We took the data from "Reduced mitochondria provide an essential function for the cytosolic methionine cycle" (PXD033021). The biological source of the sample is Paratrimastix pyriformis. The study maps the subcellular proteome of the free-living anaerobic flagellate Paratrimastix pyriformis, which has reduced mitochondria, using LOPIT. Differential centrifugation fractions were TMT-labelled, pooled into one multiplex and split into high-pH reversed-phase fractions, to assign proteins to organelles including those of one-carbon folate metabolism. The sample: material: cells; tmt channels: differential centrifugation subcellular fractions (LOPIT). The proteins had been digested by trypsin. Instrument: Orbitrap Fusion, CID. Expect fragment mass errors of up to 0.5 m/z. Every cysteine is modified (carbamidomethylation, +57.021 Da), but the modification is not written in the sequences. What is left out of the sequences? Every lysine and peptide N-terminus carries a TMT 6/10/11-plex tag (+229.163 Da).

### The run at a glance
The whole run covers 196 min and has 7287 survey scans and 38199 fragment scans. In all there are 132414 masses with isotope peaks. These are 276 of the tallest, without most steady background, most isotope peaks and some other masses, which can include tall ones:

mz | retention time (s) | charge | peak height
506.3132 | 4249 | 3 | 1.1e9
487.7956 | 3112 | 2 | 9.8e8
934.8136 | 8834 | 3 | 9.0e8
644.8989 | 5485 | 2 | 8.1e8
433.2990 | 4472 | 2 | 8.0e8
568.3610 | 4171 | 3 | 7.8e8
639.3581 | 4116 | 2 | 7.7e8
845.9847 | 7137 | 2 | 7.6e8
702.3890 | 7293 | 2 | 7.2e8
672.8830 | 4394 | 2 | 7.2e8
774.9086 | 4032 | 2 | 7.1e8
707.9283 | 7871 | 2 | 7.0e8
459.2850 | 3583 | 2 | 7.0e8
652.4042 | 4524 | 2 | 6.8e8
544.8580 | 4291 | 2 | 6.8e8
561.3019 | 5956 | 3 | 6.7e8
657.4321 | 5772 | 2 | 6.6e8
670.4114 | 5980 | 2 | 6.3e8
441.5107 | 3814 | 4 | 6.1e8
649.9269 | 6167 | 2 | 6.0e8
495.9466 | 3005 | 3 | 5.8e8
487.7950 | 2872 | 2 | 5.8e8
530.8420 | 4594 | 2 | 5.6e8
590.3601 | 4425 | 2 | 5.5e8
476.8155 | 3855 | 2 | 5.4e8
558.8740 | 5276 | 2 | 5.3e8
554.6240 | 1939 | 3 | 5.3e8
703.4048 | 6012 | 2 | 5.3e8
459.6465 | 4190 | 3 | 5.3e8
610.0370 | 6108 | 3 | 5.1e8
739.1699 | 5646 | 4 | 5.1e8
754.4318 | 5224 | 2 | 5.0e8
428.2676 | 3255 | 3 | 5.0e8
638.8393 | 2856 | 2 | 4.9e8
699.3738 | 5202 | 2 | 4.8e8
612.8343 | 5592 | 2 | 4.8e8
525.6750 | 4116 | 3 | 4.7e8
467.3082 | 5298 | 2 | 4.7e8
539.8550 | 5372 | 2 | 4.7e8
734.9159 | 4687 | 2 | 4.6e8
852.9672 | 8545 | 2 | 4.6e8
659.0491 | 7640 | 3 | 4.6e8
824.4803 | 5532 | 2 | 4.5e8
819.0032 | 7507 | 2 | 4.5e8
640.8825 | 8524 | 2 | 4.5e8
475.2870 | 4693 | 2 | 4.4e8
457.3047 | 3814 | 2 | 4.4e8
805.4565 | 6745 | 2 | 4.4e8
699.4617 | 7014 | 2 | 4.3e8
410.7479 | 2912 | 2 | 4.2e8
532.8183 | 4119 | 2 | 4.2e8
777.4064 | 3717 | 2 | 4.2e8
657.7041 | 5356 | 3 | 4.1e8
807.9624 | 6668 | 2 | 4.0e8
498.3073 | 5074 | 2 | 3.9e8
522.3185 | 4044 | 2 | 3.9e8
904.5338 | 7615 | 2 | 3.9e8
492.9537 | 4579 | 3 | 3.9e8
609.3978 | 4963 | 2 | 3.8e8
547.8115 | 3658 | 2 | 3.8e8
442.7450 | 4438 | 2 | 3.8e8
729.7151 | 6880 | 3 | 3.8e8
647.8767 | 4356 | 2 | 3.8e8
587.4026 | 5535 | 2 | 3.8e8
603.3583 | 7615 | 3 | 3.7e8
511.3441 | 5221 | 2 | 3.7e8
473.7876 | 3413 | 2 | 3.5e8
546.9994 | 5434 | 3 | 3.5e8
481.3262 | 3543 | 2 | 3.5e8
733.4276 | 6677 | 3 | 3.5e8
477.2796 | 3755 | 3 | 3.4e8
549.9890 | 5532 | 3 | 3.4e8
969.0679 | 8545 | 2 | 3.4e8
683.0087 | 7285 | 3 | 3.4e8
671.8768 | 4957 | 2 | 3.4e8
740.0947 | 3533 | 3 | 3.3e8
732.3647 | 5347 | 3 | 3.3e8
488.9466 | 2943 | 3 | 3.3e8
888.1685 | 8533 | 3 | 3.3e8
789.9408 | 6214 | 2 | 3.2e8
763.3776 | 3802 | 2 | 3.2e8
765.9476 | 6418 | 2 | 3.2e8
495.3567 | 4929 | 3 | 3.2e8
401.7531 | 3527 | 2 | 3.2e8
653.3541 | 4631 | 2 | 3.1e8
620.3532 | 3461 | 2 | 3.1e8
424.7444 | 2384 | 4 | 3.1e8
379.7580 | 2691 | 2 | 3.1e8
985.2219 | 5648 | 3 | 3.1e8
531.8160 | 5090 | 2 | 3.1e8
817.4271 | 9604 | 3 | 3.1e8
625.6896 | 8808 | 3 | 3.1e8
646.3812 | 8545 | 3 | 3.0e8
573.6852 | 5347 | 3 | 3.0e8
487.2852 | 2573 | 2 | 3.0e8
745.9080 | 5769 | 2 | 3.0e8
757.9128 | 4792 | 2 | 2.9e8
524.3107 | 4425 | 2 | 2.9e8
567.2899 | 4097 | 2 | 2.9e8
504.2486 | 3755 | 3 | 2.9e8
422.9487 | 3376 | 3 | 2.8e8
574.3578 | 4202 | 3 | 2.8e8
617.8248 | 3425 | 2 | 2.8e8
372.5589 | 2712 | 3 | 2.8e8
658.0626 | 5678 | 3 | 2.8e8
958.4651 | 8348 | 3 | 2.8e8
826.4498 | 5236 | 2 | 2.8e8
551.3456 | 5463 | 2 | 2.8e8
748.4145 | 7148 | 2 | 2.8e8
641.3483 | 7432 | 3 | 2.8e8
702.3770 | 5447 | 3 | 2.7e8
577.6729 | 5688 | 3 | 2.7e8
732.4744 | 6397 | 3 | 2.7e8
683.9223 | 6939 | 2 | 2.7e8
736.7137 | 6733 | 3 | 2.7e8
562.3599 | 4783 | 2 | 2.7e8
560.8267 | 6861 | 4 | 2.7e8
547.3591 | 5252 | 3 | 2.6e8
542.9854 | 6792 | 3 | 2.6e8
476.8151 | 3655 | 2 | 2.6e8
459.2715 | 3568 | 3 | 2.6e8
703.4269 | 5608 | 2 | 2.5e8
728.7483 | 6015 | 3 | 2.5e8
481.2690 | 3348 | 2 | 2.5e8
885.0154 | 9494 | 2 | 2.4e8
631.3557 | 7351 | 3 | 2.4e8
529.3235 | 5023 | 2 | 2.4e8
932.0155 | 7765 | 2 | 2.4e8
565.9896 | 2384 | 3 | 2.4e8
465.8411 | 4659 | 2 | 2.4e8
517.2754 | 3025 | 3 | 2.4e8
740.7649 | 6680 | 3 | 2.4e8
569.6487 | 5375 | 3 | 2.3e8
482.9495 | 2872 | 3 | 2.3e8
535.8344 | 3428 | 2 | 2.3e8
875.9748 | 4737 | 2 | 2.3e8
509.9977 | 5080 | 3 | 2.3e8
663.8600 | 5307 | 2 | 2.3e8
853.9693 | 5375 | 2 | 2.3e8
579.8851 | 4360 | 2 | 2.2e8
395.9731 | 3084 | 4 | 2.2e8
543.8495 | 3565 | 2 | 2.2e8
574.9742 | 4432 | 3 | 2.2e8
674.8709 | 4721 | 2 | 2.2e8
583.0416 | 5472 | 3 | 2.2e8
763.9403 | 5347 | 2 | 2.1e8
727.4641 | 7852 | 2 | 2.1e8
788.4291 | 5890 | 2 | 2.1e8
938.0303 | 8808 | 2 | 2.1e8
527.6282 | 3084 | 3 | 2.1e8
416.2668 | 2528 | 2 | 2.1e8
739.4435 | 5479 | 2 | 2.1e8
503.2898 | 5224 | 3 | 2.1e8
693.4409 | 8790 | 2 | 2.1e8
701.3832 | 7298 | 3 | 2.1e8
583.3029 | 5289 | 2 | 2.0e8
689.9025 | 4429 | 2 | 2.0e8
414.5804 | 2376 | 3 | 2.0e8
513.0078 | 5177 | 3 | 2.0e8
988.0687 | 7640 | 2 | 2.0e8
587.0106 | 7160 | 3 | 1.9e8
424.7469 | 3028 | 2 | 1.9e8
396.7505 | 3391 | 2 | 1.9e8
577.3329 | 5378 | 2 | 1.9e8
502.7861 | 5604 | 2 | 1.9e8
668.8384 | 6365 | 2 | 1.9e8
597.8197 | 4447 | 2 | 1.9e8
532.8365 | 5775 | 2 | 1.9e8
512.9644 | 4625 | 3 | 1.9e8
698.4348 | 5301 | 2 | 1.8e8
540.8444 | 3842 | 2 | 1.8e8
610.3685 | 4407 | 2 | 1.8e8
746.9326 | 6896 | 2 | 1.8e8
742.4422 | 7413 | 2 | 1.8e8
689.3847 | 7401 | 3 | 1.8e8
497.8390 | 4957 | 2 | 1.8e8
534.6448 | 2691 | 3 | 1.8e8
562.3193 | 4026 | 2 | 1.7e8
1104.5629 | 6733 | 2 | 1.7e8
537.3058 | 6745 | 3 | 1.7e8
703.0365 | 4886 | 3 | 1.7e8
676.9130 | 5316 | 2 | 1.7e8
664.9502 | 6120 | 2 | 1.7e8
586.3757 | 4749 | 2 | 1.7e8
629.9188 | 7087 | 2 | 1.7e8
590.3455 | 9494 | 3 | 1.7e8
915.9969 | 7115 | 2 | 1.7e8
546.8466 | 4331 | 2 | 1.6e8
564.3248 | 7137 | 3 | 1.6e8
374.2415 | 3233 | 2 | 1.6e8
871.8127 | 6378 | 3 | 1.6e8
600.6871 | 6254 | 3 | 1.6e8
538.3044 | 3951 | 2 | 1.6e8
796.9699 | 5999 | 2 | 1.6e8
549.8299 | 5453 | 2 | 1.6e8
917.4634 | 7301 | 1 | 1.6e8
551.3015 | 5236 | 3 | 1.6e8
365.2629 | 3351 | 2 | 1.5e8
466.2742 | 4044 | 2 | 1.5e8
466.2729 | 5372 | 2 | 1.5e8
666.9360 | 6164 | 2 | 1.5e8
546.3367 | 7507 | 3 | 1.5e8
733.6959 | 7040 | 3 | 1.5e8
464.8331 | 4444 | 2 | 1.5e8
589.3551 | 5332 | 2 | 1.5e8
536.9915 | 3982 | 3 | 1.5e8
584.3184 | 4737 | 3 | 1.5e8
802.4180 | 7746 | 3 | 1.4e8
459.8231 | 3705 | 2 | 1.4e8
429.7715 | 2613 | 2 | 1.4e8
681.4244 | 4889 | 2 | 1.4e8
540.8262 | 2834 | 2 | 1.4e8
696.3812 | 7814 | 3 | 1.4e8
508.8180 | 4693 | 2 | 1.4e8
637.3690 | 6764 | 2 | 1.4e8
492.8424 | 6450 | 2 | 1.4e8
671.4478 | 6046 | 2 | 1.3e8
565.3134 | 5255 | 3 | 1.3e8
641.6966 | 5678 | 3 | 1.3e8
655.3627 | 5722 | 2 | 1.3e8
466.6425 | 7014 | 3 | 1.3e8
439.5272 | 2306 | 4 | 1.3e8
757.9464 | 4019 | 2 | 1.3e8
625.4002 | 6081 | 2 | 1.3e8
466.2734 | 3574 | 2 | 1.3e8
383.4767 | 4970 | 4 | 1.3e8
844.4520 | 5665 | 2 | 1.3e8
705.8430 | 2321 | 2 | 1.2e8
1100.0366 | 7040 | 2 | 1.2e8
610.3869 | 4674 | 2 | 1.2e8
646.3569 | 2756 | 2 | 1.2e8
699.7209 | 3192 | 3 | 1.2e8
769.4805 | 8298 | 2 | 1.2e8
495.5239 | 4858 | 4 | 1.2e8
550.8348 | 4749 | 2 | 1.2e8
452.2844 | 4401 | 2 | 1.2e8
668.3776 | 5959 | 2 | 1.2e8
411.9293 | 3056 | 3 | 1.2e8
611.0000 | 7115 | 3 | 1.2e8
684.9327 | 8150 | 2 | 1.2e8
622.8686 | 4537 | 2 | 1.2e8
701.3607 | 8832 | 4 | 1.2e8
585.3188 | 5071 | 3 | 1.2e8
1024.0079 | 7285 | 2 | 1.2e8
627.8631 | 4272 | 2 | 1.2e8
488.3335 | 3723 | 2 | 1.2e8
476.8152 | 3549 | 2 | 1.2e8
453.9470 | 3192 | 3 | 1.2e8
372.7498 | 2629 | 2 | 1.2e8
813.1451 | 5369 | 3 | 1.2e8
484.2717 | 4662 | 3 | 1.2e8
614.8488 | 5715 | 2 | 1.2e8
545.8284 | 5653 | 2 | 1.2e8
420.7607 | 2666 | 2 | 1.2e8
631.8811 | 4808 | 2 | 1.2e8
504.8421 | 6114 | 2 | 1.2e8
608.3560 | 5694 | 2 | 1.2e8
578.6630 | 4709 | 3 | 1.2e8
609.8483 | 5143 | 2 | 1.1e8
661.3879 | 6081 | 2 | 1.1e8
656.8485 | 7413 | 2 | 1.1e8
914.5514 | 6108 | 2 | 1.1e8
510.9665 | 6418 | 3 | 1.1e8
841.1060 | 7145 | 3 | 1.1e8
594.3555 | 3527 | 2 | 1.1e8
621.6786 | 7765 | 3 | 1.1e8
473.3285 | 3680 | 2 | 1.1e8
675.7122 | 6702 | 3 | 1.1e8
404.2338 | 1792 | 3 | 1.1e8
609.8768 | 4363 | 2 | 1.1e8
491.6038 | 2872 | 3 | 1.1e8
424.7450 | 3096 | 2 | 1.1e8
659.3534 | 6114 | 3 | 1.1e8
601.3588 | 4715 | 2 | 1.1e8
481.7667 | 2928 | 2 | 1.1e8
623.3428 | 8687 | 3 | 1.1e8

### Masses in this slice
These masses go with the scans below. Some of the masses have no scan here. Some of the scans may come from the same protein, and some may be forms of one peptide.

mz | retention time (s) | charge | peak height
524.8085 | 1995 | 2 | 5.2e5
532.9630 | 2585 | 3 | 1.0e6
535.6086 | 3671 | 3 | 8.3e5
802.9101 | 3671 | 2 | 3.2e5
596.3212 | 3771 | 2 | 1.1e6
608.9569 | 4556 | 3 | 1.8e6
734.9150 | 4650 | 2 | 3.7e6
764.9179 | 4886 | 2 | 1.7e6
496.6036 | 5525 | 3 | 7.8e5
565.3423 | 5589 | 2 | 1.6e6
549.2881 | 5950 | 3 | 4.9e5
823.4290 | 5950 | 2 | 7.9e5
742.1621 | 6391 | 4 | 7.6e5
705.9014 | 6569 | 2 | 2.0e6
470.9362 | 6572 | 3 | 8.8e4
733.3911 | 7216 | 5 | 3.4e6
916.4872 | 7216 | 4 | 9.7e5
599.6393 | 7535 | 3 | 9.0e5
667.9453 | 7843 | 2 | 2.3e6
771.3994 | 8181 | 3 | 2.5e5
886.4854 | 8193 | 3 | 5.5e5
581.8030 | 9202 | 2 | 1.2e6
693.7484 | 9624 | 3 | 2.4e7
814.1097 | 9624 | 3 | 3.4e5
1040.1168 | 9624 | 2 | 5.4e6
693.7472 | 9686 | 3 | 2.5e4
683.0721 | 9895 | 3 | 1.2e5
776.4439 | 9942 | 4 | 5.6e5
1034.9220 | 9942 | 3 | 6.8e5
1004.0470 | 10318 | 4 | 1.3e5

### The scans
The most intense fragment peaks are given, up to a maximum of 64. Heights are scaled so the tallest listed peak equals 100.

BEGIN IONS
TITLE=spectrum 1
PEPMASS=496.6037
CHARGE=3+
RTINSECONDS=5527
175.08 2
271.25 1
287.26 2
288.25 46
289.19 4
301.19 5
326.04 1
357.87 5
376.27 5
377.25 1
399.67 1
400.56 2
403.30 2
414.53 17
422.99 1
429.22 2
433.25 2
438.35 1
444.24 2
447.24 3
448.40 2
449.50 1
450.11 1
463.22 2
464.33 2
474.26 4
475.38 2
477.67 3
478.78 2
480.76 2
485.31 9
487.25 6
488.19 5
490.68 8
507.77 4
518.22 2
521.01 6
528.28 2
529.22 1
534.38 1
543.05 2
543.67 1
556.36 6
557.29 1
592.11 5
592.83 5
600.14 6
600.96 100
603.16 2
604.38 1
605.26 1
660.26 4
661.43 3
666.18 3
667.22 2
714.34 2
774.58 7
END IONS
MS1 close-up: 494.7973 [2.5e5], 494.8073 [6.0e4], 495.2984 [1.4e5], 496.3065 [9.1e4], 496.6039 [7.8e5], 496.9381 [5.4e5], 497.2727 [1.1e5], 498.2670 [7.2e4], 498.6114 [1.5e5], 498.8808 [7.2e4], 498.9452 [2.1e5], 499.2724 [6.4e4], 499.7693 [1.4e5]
Best hit: FSHLNWADIR
Confidence: secure, 99%
Protein: RNA ligase domain-containing protein (PAPYR_4032, A0ABQ8UL70)
Fragment matches:
- 288.25: y2
- 403.30: y3
- 474.26: y4
- 660.26: y5
- 774.58: y6
- 444.24: y7 2+
- 556.36: y9 2+
- 464.33: b2
- 714.34: b4
- 414.53: b5 2+
- 507.77: b6 2+
- 600.96: b8 2+
- 490.68: prec-H2O 3+

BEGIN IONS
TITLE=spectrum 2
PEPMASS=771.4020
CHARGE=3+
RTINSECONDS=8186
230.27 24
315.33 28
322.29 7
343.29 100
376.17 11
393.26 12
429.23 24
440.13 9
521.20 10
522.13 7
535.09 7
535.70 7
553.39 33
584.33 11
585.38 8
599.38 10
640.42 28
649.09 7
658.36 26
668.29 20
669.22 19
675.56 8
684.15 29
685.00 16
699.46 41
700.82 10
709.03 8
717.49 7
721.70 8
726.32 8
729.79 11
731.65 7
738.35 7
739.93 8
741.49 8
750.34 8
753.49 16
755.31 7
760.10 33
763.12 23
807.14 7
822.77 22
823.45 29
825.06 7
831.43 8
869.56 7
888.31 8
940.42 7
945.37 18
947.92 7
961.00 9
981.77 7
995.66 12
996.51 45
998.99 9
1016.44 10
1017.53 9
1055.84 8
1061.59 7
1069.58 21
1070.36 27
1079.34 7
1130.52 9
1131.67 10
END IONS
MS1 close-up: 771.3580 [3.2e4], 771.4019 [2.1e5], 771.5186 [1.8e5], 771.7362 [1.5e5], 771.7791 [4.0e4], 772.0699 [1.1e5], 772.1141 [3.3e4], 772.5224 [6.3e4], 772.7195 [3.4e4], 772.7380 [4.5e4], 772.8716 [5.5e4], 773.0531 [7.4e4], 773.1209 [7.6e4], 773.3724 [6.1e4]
Best hit: AVAIDPSGELNANYFQAFR
Confidence: secure, 99%
Protein: Thiol-disulfide oxidoreductase ResA (PAPYR_5178, A0ABQ8UI44)
Fragment matches:
- 322.29: y2
- 393.26: y3
- 521.20: y4
- 668.29: y5
- 831.43: y6
- 945.37: y7
- 1016.44: y8
- 1130.52: y9
- 584.33: b4
- 699.46: b5
- 940.42: b8
- 1069.58: b9
- 649.09: b11 2+
- 741.49: b13 2+
- 822.77: b14 2+
- 376.17: y3-NH3
- 947.92: y17-H2O 2+
- 675.56: b12-H2O 2+

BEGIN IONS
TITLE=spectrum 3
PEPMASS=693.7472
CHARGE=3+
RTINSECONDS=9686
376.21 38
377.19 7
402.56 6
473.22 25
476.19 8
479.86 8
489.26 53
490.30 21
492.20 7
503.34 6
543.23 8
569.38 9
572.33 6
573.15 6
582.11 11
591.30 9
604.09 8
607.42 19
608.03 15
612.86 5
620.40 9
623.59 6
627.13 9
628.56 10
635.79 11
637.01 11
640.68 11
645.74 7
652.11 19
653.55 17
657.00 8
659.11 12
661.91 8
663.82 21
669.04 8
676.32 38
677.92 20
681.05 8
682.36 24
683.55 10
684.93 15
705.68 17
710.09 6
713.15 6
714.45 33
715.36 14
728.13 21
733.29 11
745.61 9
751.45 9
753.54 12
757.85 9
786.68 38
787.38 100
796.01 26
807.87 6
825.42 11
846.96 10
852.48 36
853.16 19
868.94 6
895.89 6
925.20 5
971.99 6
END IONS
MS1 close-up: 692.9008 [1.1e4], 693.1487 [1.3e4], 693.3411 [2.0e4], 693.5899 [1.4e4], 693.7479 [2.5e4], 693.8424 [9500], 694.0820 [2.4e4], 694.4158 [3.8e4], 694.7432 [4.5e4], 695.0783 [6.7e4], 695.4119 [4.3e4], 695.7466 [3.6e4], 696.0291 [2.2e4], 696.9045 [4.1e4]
Best hit: IGDAAAPIQFLTYLK
Confidence: secure, 99%
Protein: Thiol-disulfide oxidoreductase ResA (PAPYR_5178, A0ABQ8UI44)
Fragment matches:
- 376.21: y1
- 489.26: y2
- 753.54: y4
- 676.32: y9 2+
- 868.94: y14 2+
- 825.42: b7
- 607.42: b10 2+
- 663.82: b11 2+
- 714.45: b12 2+
- 796.01: b13 2+
- 852.48: b14 2+
- 490.30: y2 M+1

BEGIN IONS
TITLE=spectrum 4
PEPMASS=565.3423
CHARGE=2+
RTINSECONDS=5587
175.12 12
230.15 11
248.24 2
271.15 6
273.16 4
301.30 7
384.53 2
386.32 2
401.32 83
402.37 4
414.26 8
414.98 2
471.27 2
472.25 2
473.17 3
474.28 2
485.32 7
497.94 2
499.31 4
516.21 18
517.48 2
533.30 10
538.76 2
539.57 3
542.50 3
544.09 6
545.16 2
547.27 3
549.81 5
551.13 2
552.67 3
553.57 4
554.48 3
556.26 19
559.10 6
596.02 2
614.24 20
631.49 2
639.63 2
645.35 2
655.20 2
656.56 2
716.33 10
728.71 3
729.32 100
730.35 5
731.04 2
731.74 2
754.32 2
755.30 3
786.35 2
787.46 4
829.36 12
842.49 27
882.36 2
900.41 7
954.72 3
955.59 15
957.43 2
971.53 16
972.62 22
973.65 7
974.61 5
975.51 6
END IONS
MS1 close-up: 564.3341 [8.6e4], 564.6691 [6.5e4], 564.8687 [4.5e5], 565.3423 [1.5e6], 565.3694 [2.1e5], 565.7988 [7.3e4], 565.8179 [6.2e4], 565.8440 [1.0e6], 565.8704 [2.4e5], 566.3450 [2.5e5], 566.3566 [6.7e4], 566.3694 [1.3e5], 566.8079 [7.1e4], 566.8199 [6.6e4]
Best hit: ALAEDILR
Confidence: secure, 99%
Protein: Uncharacterized protein (PAPYR_4961, A0ABQ8UIV1)
Fragment matches:
- 175.12: y1
- 401.32: y3
- 516.21: y4
- 716.33: y6
- 829.36: y7
- 301.30: b1
- 414.26: b2
- 485.32: b3
- 614.24: b4
- 729.32: b5
- 842.49: b6
- 955.59: b7
- 271.15: y2-NH3
- 499.31: y4-NH3
- 273.16: a1
- 386.32: a2
- 556.26: prec-H2O 2+
- 402.37: y3 M+1
- 730.35: b5 M+1

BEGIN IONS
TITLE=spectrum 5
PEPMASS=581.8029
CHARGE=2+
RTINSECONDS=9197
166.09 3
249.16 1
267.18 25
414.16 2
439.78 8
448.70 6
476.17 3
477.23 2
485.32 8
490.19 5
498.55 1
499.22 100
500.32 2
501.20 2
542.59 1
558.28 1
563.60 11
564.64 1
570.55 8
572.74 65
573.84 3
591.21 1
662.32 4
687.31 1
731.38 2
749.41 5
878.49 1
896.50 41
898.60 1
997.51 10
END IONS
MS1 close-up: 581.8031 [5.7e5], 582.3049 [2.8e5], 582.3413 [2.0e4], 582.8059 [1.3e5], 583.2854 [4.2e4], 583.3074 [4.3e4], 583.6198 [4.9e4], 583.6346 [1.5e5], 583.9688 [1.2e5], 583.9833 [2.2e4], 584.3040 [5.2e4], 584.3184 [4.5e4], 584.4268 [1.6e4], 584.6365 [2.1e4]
Best hit: FVDASFTF
Confidence: secure, 99%
Protein: Phospholipase D (PAPYR_1545, A0ABQ8URV9)
Fragment matches:
- 166.09: y1
- 267.18: y2
- 414.16: y3
- 476.17: b2
- 662.32: b4
- 749.41: b5
- 896.50: b6
- 997.51: b7
- 731.38: b5-H2O
- 878.49: b6-H2O
- 572.74: prec-H2O 2+

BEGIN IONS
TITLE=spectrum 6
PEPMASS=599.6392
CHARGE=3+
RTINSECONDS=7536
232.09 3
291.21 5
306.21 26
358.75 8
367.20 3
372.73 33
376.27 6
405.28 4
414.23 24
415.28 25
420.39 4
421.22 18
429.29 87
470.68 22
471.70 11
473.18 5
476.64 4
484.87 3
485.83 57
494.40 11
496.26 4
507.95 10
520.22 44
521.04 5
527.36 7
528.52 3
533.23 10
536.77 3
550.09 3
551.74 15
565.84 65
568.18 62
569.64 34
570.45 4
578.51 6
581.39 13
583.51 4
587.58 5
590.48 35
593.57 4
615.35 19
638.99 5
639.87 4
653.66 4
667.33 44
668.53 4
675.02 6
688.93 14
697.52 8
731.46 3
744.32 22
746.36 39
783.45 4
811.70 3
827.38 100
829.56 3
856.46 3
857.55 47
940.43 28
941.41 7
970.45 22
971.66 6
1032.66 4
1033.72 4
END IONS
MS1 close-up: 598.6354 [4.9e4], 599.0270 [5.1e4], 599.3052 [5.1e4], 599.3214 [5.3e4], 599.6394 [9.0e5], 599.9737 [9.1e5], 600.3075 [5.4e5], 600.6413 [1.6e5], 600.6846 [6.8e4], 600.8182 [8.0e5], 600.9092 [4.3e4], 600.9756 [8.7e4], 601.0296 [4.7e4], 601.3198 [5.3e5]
Best hit: HVDYLLCVFDMR
Confidence: secure, 99%
Protein: Phospholipase D (PAPYR_1545, A0ABQ8URV9)
Fragment matches:
- 306.21: y2
- 421.22: y3
- 568.18: y4
- 667.33: y5
- 827.38: y6
- 414.23: y6 2+
- 940.43: y7
- 470.68: y7 2+
- 527.36: y8 2+
- 367.20: b1
- 581.39: b3
- 291.21: b3 2+
- 744.32: b4
- 372.73: b4 2+
- 857.55: b5
- 429.29: b5 2+
- 970.45: b6
- 485.83: b6 2+
- 565.84: b7 2+
- 615.35: b8 2+
- 688.93: b9 2+
- 746.36: b10 2+
- 668.53: y5 M+1
- 941.41: y7 M+1

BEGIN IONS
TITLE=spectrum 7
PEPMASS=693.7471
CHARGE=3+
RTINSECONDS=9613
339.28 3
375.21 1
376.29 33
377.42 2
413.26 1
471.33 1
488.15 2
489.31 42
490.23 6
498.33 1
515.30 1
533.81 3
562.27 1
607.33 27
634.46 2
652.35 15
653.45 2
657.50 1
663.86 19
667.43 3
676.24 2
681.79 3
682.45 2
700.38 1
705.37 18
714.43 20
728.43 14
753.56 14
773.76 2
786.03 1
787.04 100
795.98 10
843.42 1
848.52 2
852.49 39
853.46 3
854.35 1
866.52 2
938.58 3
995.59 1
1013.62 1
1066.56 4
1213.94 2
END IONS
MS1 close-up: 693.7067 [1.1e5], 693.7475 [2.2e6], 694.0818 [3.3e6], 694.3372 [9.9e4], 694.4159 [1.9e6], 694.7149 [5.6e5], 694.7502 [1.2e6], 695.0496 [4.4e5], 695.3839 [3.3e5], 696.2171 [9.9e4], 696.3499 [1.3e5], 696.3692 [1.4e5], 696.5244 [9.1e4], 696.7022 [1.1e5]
The same precursor as scan 3. Recurring here: scan 3's b11 2+, b12 2+, b13 2+, b14 2+, y1, y2, y4 and y9 2+.
Best hit: IGDAAAPIQFLTYLK
Confidence: secure, 99%
Protein: Thiol-disulfide oxidoreductase ResA (PAPYR_5178, A0ABQ8UI44)
Fragment matches:
- 376.29: y1
- 489.31: y2
- 652.35: y3
- 753.56: y4
- 676.24: y9 2+
- 728.43: b6
- 938.58: b8
- 1066.56: b9
- 533.81: b9 2+
- 607.33: b10 2+
- 663.86: b11 2+
- 714.43: b12 2+
- 795.98: b13 2+
- 852.49: b14 2+
- 667.43: y9-H2O 2+
- 705.37: b12-H2O 2+
- 787.04: b13-H2O 2+
- 377.42: y1 M+1
- 490.23: y2 M+1
- 653.45: y3 M+1

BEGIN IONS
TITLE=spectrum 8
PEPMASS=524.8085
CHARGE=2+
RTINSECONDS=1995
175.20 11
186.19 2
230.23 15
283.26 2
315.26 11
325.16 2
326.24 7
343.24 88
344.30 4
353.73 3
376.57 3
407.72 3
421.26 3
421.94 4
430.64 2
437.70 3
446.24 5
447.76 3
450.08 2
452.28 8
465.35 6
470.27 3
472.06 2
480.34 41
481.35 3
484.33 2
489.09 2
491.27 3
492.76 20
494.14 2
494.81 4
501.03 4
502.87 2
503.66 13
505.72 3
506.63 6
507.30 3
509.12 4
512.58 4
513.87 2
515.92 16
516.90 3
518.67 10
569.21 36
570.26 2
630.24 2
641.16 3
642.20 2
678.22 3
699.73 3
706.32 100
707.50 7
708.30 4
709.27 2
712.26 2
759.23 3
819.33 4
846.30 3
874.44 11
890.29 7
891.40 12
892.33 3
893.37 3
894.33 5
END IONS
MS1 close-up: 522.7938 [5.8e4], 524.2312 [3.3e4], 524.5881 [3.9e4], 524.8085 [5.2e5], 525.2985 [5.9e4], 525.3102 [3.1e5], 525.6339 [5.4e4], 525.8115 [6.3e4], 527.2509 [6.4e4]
Best hit: LHPEPAR
Confidence: uncertain, 50%
Protein: Phospholipase D (PAPYR_1545, A0ABQ8URV9), if the peptide is right
Fragment matches:
- 175.20: y1
- 569.21: y5
- 706.32: y6
- 480.34: b2
- 874.44: b6
- 325.16: y3-H2O
- 326.24: y3-NH3
- 315.26: a1
- 452.28: a2
- 343.24: y3 or b1
- 515.92: prec-H2O 2+
- 481.35: b2 M+1
- 570.26: y5 M+1
- 707.50: y6 M+1

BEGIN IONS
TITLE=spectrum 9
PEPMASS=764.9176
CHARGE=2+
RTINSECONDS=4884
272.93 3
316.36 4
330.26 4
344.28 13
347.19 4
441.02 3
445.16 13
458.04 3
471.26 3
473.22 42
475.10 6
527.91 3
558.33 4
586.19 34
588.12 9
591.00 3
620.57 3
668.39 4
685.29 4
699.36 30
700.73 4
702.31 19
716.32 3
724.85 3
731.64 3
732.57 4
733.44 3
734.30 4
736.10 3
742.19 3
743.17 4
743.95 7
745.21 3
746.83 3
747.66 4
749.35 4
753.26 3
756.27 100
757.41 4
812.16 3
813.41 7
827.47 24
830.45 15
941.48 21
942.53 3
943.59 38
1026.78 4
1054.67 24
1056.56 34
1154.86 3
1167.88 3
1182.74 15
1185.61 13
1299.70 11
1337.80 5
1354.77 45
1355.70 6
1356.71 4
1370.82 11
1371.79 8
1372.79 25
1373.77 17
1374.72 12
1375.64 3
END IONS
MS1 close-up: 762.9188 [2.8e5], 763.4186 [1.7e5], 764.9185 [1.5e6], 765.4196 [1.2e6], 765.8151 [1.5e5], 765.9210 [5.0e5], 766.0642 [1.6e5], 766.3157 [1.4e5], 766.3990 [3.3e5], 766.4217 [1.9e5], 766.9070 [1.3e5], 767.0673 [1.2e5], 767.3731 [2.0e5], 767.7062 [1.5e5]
Best hit: NEILQNIQGDR
Confidence: secure, 99%
Protein: ALG-2 interacting protein X (PAPYR_5852, A0ABQ8UGS3)
Fragment matches:
- 347.19: y3
- 475.10: y4
- 588.12: y5
- 702.31: y6
- 830.45: y7
- 943.59: y8
- 1056.56: y9
- 1185.61: y10
- 344.28: b1
- 473.22: b2
- 586.19: b3
- 699.36: b4
- 827.47: b5
- 941.48: b6
- 1054.67: b7
- 1182.74: b8
- 1354.77: b10
- 330.26: y3-NH3
- 685.29: y6-NH3
- 813.41: y7-NH3
- 1337.80: b10-NH3
- 316.36: a1
- 445.16: a2
- 558.33: a3
- 756.27: prec-H2O 2+
- 942.53: b6 M+1
- 1355.70: b10 M+1

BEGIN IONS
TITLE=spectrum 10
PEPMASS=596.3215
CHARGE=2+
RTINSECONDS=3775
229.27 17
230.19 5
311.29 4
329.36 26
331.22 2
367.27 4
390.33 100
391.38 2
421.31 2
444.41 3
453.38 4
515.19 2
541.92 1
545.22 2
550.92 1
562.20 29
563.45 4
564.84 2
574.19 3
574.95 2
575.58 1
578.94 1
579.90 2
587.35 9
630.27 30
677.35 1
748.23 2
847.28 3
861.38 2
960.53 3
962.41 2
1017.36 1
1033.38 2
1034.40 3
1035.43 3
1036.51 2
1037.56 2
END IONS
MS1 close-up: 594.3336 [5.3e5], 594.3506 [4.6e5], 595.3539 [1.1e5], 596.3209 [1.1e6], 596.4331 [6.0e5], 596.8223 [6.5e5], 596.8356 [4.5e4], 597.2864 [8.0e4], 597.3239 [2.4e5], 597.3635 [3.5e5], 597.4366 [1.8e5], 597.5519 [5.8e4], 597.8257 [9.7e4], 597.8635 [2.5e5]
Best hit: TLADCGIGR
Confidence: secure, 99%
Protein: mitogen-activated protein kinase kinase kinase (PAPYR_7986, A0ABQ8UD21)
Fragment matches:
- 562.20: y5
- 748.23: y7
- 861.38: y8
- 444.41: b2
- 515.19: b3
- 630.27: b4
- 847.28: b6
- 960.53: b7
- 587.35: prec-H2O 2+

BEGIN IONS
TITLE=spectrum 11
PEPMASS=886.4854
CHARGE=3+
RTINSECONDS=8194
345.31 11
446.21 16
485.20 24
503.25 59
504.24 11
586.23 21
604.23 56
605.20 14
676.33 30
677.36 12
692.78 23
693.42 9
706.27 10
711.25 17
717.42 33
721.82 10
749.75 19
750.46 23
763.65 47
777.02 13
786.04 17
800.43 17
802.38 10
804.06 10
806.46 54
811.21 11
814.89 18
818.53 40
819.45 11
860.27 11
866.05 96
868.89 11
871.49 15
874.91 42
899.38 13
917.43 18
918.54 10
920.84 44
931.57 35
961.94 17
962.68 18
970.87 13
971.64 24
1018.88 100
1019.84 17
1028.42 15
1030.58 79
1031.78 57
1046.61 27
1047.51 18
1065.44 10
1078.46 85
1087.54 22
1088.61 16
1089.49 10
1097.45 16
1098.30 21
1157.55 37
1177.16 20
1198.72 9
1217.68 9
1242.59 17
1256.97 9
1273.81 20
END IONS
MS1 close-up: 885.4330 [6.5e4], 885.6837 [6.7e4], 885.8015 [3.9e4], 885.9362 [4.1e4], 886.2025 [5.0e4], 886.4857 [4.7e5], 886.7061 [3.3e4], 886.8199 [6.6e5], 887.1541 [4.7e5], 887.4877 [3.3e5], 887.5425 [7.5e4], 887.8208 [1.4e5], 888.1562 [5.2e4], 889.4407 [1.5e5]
Best hit: MTTISPAVGPEAGGLEVTLTGTGLR
Confidence: secure, 99%
Protein: Phospholipase D (PAPYR_1545, A0ABQ8URV9)
Fragment matches:
- 345.31: y3
- 446.21: y4
- 503.25: y5
- 604.23: y6
- 717.42: y7
- 818.53: y8
- 917.43: y9
- 1046.61: y10
- 1273.81: y13
- 786.04: y16 2+
- 814.89: y17 2+
- 676.33: b4
- 763.65: b5
- 860.27: b6
- 931.57: b7
- 1030.58: b8
- 1087.54: b9
- 692.78: b12 2+
- 749.75: b14 2+
- 806.46: b15 2+
- 920.84: b17 2+
- 970.87: b18 2+
- 1078.46: b20 2+
- 1157.55: b22 2+
- 485.20: y5-H2O
- 586.23: y6-H2O
- 800.43: y8-H2O
- 1018.88: b19-H2O 2+
- 899.38: y19 2+ or y9-H2O
- 504.24: y5 M+1
- 605.20: y6 M+1
- 677.36: b4 M+1
- 819.45: y8 M+1
- 918.54: y9 M+1
- 1047.51: y10 M+1
- 1088.61: b9 M+1

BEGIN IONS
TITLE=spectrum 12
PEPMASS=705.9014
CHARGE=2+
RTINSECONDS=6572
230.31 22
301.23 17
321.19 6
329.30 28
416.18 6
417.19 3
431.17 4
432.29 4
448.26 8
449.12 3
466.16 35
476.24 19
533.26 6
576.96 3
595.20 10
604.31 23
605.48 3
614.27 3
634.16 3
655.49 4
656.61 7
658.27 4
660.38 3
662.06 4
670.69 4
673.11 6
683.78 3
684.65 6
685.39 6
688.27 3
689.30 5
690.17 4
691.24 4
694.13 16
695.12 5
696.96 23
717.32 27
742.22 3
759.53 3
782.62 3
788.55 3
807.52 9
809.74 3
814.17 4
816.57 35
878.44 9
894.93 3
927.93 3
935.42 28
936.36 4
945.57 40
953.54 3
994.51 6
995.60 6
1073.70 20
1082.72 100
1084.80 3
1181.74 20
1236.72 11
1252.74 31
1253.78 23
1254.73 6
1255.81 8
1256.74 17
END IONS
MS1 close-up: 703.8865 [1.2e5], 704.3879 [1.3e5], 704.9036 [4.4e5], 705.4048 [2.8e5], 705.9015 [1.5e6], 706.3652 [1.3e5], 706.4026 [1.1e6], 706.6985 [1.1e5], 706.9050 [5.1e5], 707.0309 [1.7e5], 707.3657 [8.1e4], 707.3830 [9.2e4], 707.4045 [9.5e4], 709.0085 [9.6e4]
Best hit: VFGALVEQYR
Confidence: secure, 99%
Protein: ELMO domain-containing protein (PAPYR_2157, A0ABQ8UQX8)
Fragment matches:
- 466.16: y3
- 595.20: y4
- 694.13: y5
- 807.52: y6
- 878.44: y7
- 935.42: y8
- 1082.72: y9
- 329.30: b1
- 476.24: b2
- 533.26: b3
- 604.31: b4
- 717.32: b5
- 816.57: b6
- 945.57: b7
- 1073.70: b8
- 1236.72: b9
- 321.19: y2-NH3
- 301.23: a1
- 788.55: a6
- 696.96: prec-H2O 2+
- 605.48: b4 M+1
- 695.12: y5 M+1
- 936.36: y8 M+1

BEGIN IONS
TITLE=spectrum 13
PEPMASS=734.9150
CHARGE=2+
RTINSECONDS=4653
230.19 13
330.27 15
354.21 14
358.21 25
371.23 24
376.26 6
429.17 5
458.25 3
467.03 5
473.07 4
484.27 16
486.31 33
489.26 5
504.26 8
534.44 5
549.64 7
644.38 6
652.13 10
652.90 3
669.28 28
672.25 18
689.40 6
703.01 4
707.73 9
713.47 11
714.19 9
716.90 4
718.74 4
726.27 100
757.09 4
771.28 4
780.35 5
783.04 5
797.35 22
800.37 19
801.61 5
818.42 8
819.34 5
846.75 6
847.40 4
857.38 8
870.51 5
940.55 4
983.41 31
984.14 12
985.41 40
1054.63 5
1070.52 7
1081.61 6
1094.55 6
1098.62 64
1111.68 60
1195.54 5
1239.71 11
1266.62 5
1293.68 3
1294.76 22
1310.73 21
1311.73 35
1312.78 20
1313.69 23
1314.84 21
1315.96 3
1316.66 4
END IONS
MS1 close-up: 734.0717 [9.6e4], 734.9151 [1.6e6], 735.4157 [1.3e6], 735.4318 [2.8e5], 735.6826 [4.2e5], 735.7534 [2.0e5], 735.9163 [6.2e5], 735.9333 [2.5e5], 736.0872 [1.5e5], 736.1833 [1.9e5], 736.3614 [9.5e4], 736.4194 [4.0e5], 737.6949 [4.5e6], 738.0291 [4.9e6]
Best hit: QQWQGQLPVR
Confidence: secure, 99%
Protein: Oxysterol-binding protein 9 (PAPYR_4376, A0ABQ8USB9)
Fragment matches:
- 371.23: y3
- 484.27: y4
- 669.28: y6
- 797.35: y7
- 983.41: y8
- 1111.68: y9
- 358.21: b1
- 486.31: b2
- 672.25: b3
- 800.37: b4
- 857.38: b5
- 985.41: b6
- 1098.62: b7
- 1195.54: b8
- 1294.76: b9
- 354.21: y3-NH3
- 780.35: y7-NH3
- 1094.55: y9-NH3
- 1081.61: b7-NH3
- 330.27: a1
- 458.25: a2
- 644.38: a3
- 1070.52: a7
- 1266.62: a9
- 726.27: prec-H2O 2+

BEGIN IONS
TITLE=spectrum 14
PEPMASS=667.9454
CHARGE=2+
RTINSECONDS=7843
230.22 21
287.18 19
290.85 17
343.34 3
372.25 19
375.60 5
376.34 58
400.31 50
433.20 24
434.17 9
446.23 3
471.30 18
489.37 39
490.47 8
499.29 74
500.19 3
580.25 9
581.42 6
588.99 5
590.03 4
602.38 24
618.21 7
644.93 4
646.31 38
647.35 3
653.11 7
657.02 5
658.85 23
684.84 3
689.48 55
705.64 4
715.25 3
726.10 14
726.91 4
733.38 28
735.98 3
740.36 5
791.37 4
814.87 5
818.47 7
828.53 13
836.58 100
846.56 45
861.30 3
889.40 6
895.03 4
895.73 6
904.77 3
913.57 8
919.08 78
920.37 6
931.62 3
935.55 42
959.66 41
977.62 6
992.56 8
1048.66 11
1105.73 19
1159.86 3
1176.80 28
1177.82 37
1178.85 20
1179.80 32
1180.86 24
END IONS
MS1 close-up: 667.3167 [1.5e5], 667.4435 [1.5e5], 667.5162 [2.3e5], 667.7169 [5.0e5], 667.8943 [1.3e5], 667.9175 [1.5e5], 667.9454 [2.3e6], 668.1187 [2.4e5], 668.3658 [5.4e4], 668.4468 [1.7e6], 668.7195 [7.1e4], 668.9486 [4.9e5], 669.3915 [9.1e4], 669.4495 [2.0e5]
Best hit: GLVFSLIK
Confidence: secure, 99%
Protein: Oxysterol-binding protein 9 (PAPYR_4376, A0ABQ8USB9)
Fragment matches:
- 376.34: y1
- 489.37: y2
- 602.38: y3
- 689.48: y4
- 836.58: y5
- 935.55: y6
- 1048.66: y7
- 287.18: b1
- 400.31: b2
- 499.29: b3
- 646.31: b4
- 733.38: b5
- 846.56: b6
- 959.66: b7
- 828.53: b6-H2O
- 372.25: a2
- 931.62: a7
- 471.30: a3 or y2-H2O
- 658.85: prec-H2O 2+
- 490.47: y2 M+1
- 500.19: b3 M+1
- 647.35: b4 M+1

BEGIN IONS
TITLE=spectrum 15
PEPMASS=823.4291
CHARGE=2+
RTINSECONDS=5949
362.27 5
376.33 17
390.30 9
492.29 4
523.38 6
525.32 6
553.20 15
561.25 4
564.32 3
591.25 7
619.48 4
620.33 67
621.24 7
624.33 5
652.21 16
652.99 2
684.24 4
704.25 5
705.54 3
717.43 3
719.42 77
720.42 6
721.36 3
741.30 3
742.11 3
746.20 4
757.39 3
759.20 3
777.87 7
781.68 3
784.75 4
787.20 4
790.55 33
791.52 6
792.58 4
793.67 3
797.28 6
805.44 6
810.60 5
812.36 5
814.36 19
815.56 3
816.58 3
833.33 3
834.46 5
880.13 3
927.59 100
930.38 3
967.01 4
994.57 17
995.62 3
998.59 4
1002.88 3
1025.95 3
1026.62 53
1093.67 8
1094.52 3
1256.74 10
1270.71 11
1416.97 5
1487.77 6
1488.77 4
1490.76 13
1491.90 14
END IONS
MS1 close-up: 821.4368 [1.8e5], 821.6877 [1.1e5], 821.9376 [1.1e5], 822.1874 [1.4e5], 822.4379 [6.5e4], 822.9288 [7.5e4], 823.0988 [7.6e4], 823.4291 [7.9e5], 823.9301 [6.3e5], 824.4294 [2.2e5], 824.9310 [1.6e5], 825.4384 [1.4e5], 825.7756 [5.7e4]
Best hit: CYVCDVPFK
Confidence: secure, 99%
Protein: histidine kinase (PAPYR_4923, A0ABQ8UNP8)
Fragment matches:
- 376.33: y1
- 523.38: y2
- 620.33: y3
- 719.42: y4
- 834.46: y5
- 994.57: y6
- 1093.67: y7
- 1256.74: y8
- 390.30: b1
- 553.20: b2
- 652.21: b3
- 812.36: b4
- 927.59: b5
- 1026.62: b6
- 1270.71: b8
- 362.27: a1
- 525.32: a2
- 624.33: a3
- 998.59: a6
- 814.36: prec-H2O 2+
- 621.24: y3 M+1
- 720.42: y4 M+1
- 995.62: y6 M+1
- 1094.52: y7 M+1

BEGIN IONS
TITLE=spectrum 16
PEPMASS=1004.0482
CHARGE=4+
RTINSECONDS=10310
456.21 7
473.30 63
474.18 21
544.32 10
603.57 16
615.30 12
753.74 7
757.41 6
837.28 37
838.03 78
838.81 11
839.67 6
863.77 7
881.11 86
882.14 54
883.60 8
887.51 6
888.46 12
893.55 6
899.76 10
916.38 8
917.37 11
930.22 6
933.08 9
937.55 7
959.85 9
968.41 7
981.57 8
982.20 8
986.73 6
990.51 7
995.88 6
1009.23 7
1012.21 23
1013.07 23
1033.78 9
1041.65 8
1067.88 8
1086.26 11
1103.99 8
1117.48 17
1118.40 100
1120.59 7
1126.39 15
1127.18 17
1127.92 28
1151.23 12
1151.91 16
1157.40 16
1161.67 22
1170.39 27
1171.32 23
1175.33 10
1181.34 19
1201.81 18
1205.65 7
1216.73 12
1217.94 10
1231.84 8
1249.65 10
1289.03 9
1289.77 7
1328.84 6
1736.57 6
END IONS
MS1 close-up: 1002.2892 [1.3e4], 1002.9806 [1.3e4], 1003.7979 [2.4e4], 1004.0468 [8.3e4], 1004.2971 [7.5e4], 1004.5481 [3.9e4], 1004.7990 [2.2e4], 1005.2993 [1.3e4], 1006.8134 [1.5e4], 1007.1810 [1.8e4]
Best hit: YPHLFAGALASSAPVLAKEDYPEYFDVVQK
Confidence: outside chance, 20%
Other candidates: ANPRFWNSLVGASPRHPPLPPSSTIAGSGASAEPK at M+1 (outside chance, 5%)
More than one sequence is compatible with the scan.
Protein: Thymus-specific serine protease (PAPYR_9586, A0ABQ8U7Y3), if the peptide is right
Fragment matches for the first candidate:
- 603.57: y3
- 881.11: y12 2+
- 1151.91: y15 2+
- 1328.84: y19 2+
- 887.51: b5
- 1127.18: b18 2+
- 1118.40: b18-H2O 2+
- 1249.65: b20 2+ or y17 2+

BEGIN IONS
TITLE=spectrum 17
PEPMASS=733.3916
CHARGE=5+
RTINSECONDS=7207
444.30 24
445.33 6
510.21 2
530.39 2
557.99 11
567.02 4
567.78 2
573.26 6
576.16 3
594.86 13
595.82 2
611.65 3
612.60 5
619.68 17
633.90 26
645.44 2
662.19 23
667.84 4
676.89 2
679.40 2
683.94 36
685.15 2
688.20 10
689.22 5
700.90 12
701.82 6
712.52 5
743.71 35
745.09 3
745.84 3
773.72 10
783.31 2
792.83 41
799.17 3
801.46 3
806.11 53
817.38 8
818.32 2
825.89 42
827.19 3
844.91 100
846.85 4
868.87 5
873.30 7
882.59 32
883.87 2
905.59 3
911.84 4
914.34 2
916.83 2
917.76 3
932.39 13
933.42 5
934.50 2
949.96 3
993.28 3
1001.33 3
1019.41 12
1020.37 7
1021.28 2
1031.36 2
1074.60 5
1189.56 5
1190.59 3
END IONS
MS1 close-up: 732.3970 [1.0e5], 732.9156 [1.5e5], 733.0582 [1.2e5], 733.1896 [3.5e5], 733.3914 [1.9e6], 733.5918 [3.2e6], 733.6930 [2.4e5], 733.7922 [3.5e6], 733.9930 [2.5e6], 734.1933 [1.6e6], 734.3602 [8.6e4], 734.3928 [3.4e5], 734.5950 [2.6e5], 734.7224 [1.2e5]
Best hit: RSIPHLTQLAHEFPQVQFLGISDEDEPTAR at M+2
Confidence: probable, 85%
Protein: Thiol-disulfide oxidoreductase ResA (PAPYR_5178, A0ABQ8UI44)
Fragment matches:
- 444.30: y4
- 573.26: y5
- 688.20: y6
- 817.38: y7
- 932.39: y8
- 1019.41: y9
- 1189.56: y11
- 905.59: a6
- 689.22: y6 M+1
- 818.32: y7 M+1
- 933.42: y8 M+1
- 1020.37: y9 M+1
- 1190.59: y11 M+1

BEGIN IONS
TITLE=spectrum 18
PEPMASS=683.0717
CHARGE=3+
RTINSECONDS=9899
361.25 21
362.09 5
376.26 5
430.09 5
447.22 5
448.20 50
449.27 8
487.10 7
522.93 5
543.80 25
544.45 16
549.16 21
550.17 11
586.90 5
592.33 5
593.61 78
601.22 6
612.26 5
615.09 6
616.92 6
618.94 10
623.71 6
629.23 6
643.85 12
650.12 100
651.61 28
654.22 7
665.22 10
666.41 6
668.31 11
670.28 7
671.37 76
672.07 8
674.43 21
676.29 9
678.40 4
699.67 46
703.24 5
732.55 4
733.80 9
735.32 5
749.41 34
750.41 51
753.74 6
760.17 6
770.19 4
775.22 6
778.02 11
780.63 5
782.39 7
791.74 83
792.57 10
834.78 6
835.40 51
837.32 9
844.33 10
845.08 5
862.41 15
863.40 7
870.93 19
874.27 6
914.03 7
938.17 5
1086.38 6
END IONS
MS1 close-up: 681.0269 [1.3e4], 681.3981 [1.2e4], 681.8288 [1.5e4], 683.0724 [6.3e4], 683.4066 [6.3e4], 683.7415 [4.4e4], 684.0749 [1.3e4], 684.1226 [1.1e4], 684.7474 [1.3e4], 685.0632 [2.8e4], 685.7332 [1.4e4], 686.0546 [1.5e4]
Best hit: AYVLTPVLVLVTTSADR
Confidence: secure, 99%
Protein: Choice-of-anchor D domain (PAPYR_7497, A0ABQ8UFG4)
Fragment matches:
- 361.25: y3
- 448.20: y4
- 549.16: y5
- 749.41: y7
- 862.41: y8
- 676.29: b4
- 543.80: b8 2+
- 593.61: b9 2+
- 699.67: b11 2+
- 750.41: b12 2+
- 650.12: b10 2+ or y6
- 844.33: b14 2+ or y8-H2O
- 362.09: y3 M+1
- 449.27: y4 M+1
- 863.40: y8 M+1

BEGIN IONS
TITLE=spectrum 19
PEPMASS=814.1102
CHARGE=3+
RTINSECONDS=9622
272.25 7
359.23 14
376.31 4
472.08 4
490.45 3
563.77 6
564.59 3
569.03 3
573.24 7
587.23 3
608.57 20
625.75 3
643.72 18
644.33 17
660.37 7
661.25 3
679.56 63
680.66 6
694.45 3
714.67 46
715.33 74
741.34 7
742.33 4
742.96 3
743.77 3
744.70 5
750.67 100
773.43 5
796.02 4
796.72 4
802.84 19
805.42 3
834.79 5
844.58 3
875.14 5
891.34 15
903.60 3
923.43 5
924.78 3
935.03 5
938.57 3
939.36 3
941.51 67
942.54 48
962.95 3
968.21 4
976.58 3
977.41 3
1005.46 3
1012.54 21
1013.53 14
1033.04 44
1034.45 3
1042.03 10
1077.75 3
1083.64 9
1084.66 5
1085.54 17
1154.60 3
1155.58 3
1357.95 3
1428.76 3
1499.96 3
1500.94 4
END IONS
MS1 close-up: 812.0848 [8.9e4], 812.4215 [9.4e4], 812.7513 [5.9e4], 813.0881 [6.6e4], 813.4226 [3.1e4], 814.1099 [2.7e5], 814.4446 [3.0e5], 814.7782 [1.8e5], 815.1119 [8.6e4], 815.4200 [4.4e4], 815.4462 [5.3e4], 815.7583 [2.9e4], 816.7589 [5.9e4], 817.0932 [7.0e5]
Best hit: FVDASFTFAAAAAPAISTLSPR
Confidence: secure, 99%
Protein: Phospholipase D (PAPYR_1545, A0ABQ8URV9)
Fragment matches:
- 272.25: y2
- 359.23: y3
- 660.37: y6
- 773.43: y7
- 844.58: y8
- 941.51: y9
- 1012.54: y10
- 1083.64: y11
- 1154.60: y12
- 608.57: b9 2+
- 643.72: b10 2+
- 679.56: b11 2+
- 1428.76: b12
- 715.33: b12 2+
- 750.67: b13 2+
- 891.34: b16 2+
- 1042.03: b19 2+
- 1085.54: b20 2+
- 923.43: y9-H2O
- 644.33: b4-H2O
- 741.34: b13-H2O 2+
- 661.25: y6 M+1
- 942.54: y9 M+1
- 1013.53: y10 M+1
- 1084.66: y11 M+1

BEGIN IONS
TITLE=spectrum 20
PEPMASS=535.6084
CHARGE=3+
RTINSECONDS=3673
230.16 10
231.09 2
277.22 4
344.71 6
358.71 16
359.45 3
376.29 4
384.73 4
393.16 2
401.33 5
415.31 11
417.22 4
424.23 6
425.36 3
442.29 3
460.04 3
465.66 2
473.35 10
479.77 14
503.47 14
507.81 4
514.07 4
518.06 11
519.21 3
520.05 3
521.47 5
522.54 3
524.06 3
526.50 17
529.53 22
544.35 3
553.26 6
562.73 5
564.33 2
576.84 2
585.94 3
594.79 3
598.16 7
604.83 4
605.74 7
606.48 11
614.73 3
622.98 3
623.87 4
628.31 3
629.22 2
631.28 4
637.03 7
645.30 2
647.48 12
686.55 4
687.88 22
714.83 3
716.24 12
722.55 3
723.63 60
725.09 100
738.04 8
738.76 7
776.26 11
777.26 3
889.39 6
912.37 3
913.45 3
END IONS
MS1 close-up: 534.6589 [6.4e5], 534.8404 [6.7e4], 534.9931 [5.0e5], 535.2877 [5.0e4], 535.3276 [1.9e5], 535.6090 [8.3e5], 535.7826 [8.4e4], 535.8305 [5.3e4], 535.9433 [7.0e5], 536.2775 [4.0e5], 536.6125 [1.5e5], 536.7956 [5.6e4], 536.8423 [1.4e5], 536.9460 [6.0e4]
Best hit: GHEYLEETIER
Confidence: secure, 99%
Protein: Uncharacterized protein (PAPYR_8915, A0ABQ8U9L3)
Fragment matches:
- 417.22: y3
- 647.48: y5
- 776.26: y6
- 889.39: y7
- 526.50: y8 2+
- 424.23: b2
- 553.26: b3
- 716.24: b4
- 358.71: b4 2+
- 415.31: b5 2+
- 479.77: b6 2+
- 529.53: prec-H2O 3+
- 777.26: y6 M+1

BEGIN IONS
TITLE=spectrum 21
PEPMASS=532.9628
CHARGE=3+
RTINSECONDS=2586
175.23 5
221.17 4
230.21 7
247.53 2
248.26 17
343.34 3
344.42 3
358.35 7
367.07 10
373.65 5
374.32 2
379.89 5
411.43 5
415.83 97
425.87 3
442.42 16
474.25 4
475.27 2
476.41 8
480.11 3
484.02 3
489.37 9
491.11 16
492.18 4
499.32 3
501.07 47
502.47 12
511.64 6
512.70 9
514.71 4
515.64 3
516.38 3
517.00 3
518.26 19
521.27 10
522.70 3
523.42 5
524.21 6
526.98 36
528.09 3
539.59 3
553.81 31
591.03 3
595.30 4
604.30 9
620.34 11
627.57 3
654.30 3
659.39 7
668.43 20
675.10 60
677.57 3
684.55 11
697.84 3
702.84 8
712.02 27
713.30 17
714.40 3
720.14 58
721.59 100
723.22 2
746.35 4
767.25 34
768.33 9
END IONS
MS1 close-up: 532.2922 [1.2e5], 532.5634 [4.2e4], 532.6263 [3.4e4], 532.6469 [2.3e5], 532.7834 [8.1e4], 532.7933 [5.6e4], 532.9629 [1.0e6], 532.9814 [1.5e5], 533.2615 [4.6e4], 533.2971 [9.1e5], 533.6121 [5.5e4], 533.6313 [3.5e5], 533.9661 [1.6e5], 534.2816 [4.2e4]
Best hit: QKDFETQSR
Confidence: secure, 99%
Protein: histidine kinase (PAPYR_4923, A0ABQ8UNP8)
Fragment matches:
- 491.11: y4
- 767.25: y6
- 415.83: b3 2+
- 489.37: b4 2+
- 553.81: b5 2+
- 604.30: b6 2+
- 668.43: b7 2+
- 712.02: b8 2+
- 702.84: b8-H2O 2+
- 620.34: y5 or y8 2+
- 526.98: prec-H2O 3+
- 492.18: y4 M+1
- 768.33: y6 M+1

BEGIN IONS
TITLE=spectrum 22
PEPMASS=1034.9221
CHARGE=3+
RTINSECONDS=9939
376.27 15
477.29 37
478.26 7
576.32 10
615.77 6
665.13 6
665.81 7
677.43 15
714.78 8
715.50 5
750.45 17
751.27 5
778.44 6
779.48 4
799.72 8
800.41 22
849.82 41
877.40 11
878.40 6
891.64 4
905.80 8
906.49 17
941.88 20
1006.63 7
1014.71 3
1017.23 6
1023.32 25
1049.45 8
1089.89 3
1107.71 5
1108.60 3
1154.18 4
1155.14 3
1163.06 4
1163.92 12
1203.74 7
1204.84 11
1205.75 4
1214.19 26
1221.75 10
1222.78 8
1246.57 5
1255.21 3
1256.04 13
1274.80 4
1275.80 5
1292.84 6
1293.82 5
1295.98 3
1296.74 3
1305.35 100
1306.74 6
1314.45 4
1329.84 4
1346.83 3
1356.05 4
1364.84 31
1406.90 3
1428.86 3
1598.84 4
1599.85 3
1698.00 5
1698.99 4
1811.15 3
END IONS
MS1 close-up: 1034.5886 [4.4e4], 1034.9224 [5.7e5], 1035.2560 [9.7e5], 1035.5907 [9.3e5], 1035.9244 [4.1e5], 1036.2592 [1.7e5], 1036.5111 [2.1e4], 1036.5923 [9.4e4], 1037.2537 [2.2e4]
Best hit: LTCTTAPGAAGVVAVVLANTDLTTVTK
Confidence: secure, 99%
Protein: Phospholipase D (PAPYR_1545, A0ABQ8URV9)
Fragment matches:
- 376.27: y1
- 477.29: y2
- 677.43: y4
- 778.44: y5
- 891.64: y6
- 1006.63: y7
- 1107.71: y8
- 1221.75: y9
- 1292.84: y10
- 877.40: b6
- 1428.86: b13
- 714.78: b13 2+
- 750.45: b14 2+
- 1598.84: b15
- 800.41: b15 2+
- 1698.00: b16
- 849.82: b16 2+
- 1811.15: b17
- 906.49: b17 2+
- 941.88: b18 2+
- 1049.45: b20 2+
- 1163.06: b22 2+
- 1203.74: y9-H2O
- 1274.80: y10-H2O
- 1154.18: b22-H2O 2+
- 1204.84: b23-H2O 2+
- 1255.21: b24-H2O 2+
- 576.32: y3 or a3
- 478.26: y2 M+1
- 878.40: b6 M+1
- 1108.60: y8 M+1
- 1222.78: y9 M+1
- 1293.82: y10 M+1
- 1599.85: b15 M+1
- 1698.99: b16 M+1

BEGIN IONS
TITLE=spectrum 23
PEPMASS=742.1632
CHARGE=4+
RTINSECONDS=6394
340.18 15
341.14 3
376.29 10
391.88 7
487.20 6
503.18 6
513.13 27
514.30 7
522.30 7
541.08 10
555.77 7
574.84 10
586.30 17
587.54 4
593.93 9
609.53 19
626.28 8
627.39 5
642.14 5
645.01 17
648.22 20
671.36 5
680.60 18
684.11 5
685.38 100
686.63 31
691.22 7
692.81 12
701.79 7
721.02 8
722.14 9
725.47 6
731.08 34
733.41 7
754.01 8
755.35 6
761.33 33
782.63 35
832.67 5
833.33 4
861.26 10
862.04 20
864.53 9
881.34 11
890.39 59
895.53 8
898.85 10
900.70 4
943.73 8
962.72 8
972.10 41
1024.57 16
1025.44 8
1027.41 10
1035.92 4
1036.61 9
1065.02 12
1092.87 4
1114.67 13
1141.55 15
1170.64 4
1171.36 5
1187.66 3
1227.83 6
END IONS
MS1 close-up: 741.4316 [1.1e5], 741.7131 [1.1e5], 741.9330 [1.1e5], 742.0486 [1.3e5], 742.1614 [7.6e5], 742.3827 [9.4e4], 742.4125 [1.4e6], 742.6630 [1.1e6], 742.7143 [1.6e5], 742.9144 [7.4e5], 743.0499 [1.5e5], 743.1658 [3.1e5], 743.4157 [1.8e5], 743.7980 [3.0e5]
Best hit: AADVVPLEYGGTGFAAHGGQVLIHK
Confidence: secure, 99%
Protein: histidine kinase (PAPYR_4923, A0ABQ8UNP8)
Fragment matches:
- 376.29: y1
- 626.28: y3
- 541.08: y8 2+
- 609.53: y9 2+
- 645.01: y10 2+
- 680.60: y11 2+
- 754.01: y12 2+
- 782.63: y13 2+
- 574.84: y15 3+
- 890.39: y16 2+
- 593.93: y16 3+
- 648.22: y17 3+
- 1141.55: y20 2+
- 761.33: y20 3+
- 487.20: b3
- 586.30: b4
- 685.38: b5
- 895.53: b7
- 1024.57: b8
- 1187.66: b9
- 701.79: b12 2+
- 943.73: b17 2+
- 1065.02: b20 2+
- 692.81: b12-H2O 2+
- 1025.44: b8 M+1

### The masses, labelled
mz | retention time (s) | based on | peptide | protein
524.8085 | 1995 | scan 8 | LHPEPAR (only a guess) | Phospholipase D (A0ABQ8URV9), if the peptide is right
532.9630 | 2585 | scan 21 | QKDFETQSR | histidine kinase (A0ABQ8UNP8)
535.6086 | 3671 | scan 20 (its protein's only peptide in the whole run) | GHEYLEETIER | Uncharacterized protein (A0ABQ8U9L3) (rests on one peptide)
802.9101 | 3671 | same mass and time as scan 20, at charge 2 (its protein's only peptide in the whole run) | GHEYLEETIER | Uncharacterized protein (A0ABQ8U9L3) (rests on one peptide)
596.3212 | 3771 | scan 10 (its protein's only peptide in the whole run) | TLADCGIGR | mitogen-activated protein kinase kinase kinase (A0ABQ8UD21) (rests on one peptide)
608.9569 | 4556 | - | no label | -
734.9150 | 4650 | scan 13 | QQWQGQLPVR | Oxysterol-binding protein 9 (A0ABQ8USB9)
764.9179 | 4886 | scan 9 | NEILQNIQGDR | ALG-2 interacting protein X (A0ABQ8UGS3)
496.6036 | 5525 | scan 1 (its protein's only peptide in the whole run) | FSHLNWADIR | RNA ligase domain-containing protein (A0ABQ8UL70) (rests on one peptide)
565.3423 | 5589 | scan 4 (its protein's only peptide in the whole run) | ALAEDILR | Uncharacterized protein (A0ABQ8UIV1) (rests on one peptide)
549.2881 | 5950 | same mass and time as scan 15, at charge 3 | CYVCDVPFK | histidine kinase (A0ABQ8UNP8)
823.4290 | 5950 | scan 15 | CYVCDVPFK | histidine kinase (A0ABQ8UNP8)
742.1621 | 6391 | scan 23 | AADVVPLEYGGTGFAAHGGQVLIHK | histidine kinase (A0ABQ8UNP8)
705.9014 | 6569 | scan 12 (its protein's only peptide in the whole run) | VFGALVEQYR | ELMO domain-containing protein (A0ABQ8UQX8) (rests on one peptide)
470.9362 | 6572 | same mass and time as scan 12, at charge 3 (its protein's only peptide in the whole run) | VFGALVEQYR | ELMO domain-containing protein (A0ABQ8UQX8) (rests on one peptide)
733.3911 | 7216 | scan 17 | RSIPHLTQLAHEFPQVQFLGISDEDEPTAR at M+2 | Thiol-disulfide oxidoreductase ResA (A0ABQ8UI44)
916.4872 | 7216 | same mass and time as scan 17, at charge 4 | RSIPHLTQLAHEFPQVQFLGISDEDEPTAR at M+2 | Thiol-disulfide oxidoreductase ResA (A0ABQ8UI44)
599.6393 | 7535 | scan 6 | HVDYLLCVFDMR | Phospholipase D (A0ABQ8URV9)
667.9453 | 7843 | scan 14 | GLVFSLIK | Oxysterol-binding protein 9 (A0ABQ8USB9)
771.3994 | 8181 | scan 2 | AVAIDPSGELNANYFQAFR | Thiol-disulfide oxidoreductase ResA (A0ABQ8UI44)
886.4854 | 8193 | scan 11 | MTTISPAVGPEAGGLEVTLTGTGLR | Phospholipase D (A0ABQ8URV9)
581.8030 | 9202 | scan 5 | FVDASFTF | Phospholipase D (A0ABQ8URV9)
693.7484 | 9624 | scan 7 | IGDAAAPIQFLTYLK | Thiol-disulfide oxidoreductase ResA (A0ABQ8UI44)
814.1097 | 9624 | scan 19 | FVDASFTFAAAAAPAISTLSPR | Phospholipase D (A0ABQ8URV9)
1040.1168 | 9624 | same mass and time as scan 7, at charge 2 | IGDAAAPIQFLTYLK | Thiol-disulfide oxidoreductase ResA (A0ABQ8UI44)
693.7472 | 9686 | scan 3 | IGDAAAPIQFLTYLK | Thiol-disulfide oxidoreductase ResA (A0ABQ8UI44)
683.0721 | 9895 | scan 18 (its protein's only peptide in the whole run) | AYVLTPVLVLVTTSADR | Choice-of-anchor D domain (A0ABQ8UFG4) (rests on one peptide)
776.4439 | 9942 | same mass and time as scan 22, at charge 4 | LTCTTAPGAAGVVAVVLANTDLTTVTK | Phospholipase D (A0ABQ8URV9)
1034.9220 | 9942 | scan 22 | LTCTTAPGAAGVVAVVLANTDLTTVTK | Phospholipase D (A0ABQ8URV9)
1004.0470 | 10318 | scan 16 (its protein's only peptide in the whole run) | YPHLFAGALASSAPVLAKEDYPEYFDVVQK (only a guess) | Thymus-specific serine protease (A0ABQ8U7Y3), if the peptide is right (rests on one peptide)

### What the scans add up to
- Scans 2, 3, 7 and 17: 3 peptides of Thiol-disulfide oxidoreductase ResA (PAPYR_5178, A0ABQ8UI44). These scans cover residues 8-22, 48-77 and 90-108 of its 147 residues.
- Scans 5, 6, 11, 19 and 22: 5 peptides of Phospholipase D (PAPYR_1545, A0ABQ8URV9). These scans cover residues 1340-1351, 1989-1996, 2159-2180, 2378-2402 and 2513-2539 of its 3016 residues. Scan 8 may belong here too.
- Scans 13 and 14: 2 peptides of Oxysterol-binding protein 9 (PAPYR_4376, A0ABQ8USB9). These scans cover residues 116-123 and 349-358 of its 504 residues.
- Scans 15, 21 and 23: 3 peptides of histidine kinase (PAPYR_4923, A0ABQ8UNP8). These scans cover residues 999-1007 and 1262-1295 of its 1303 residues.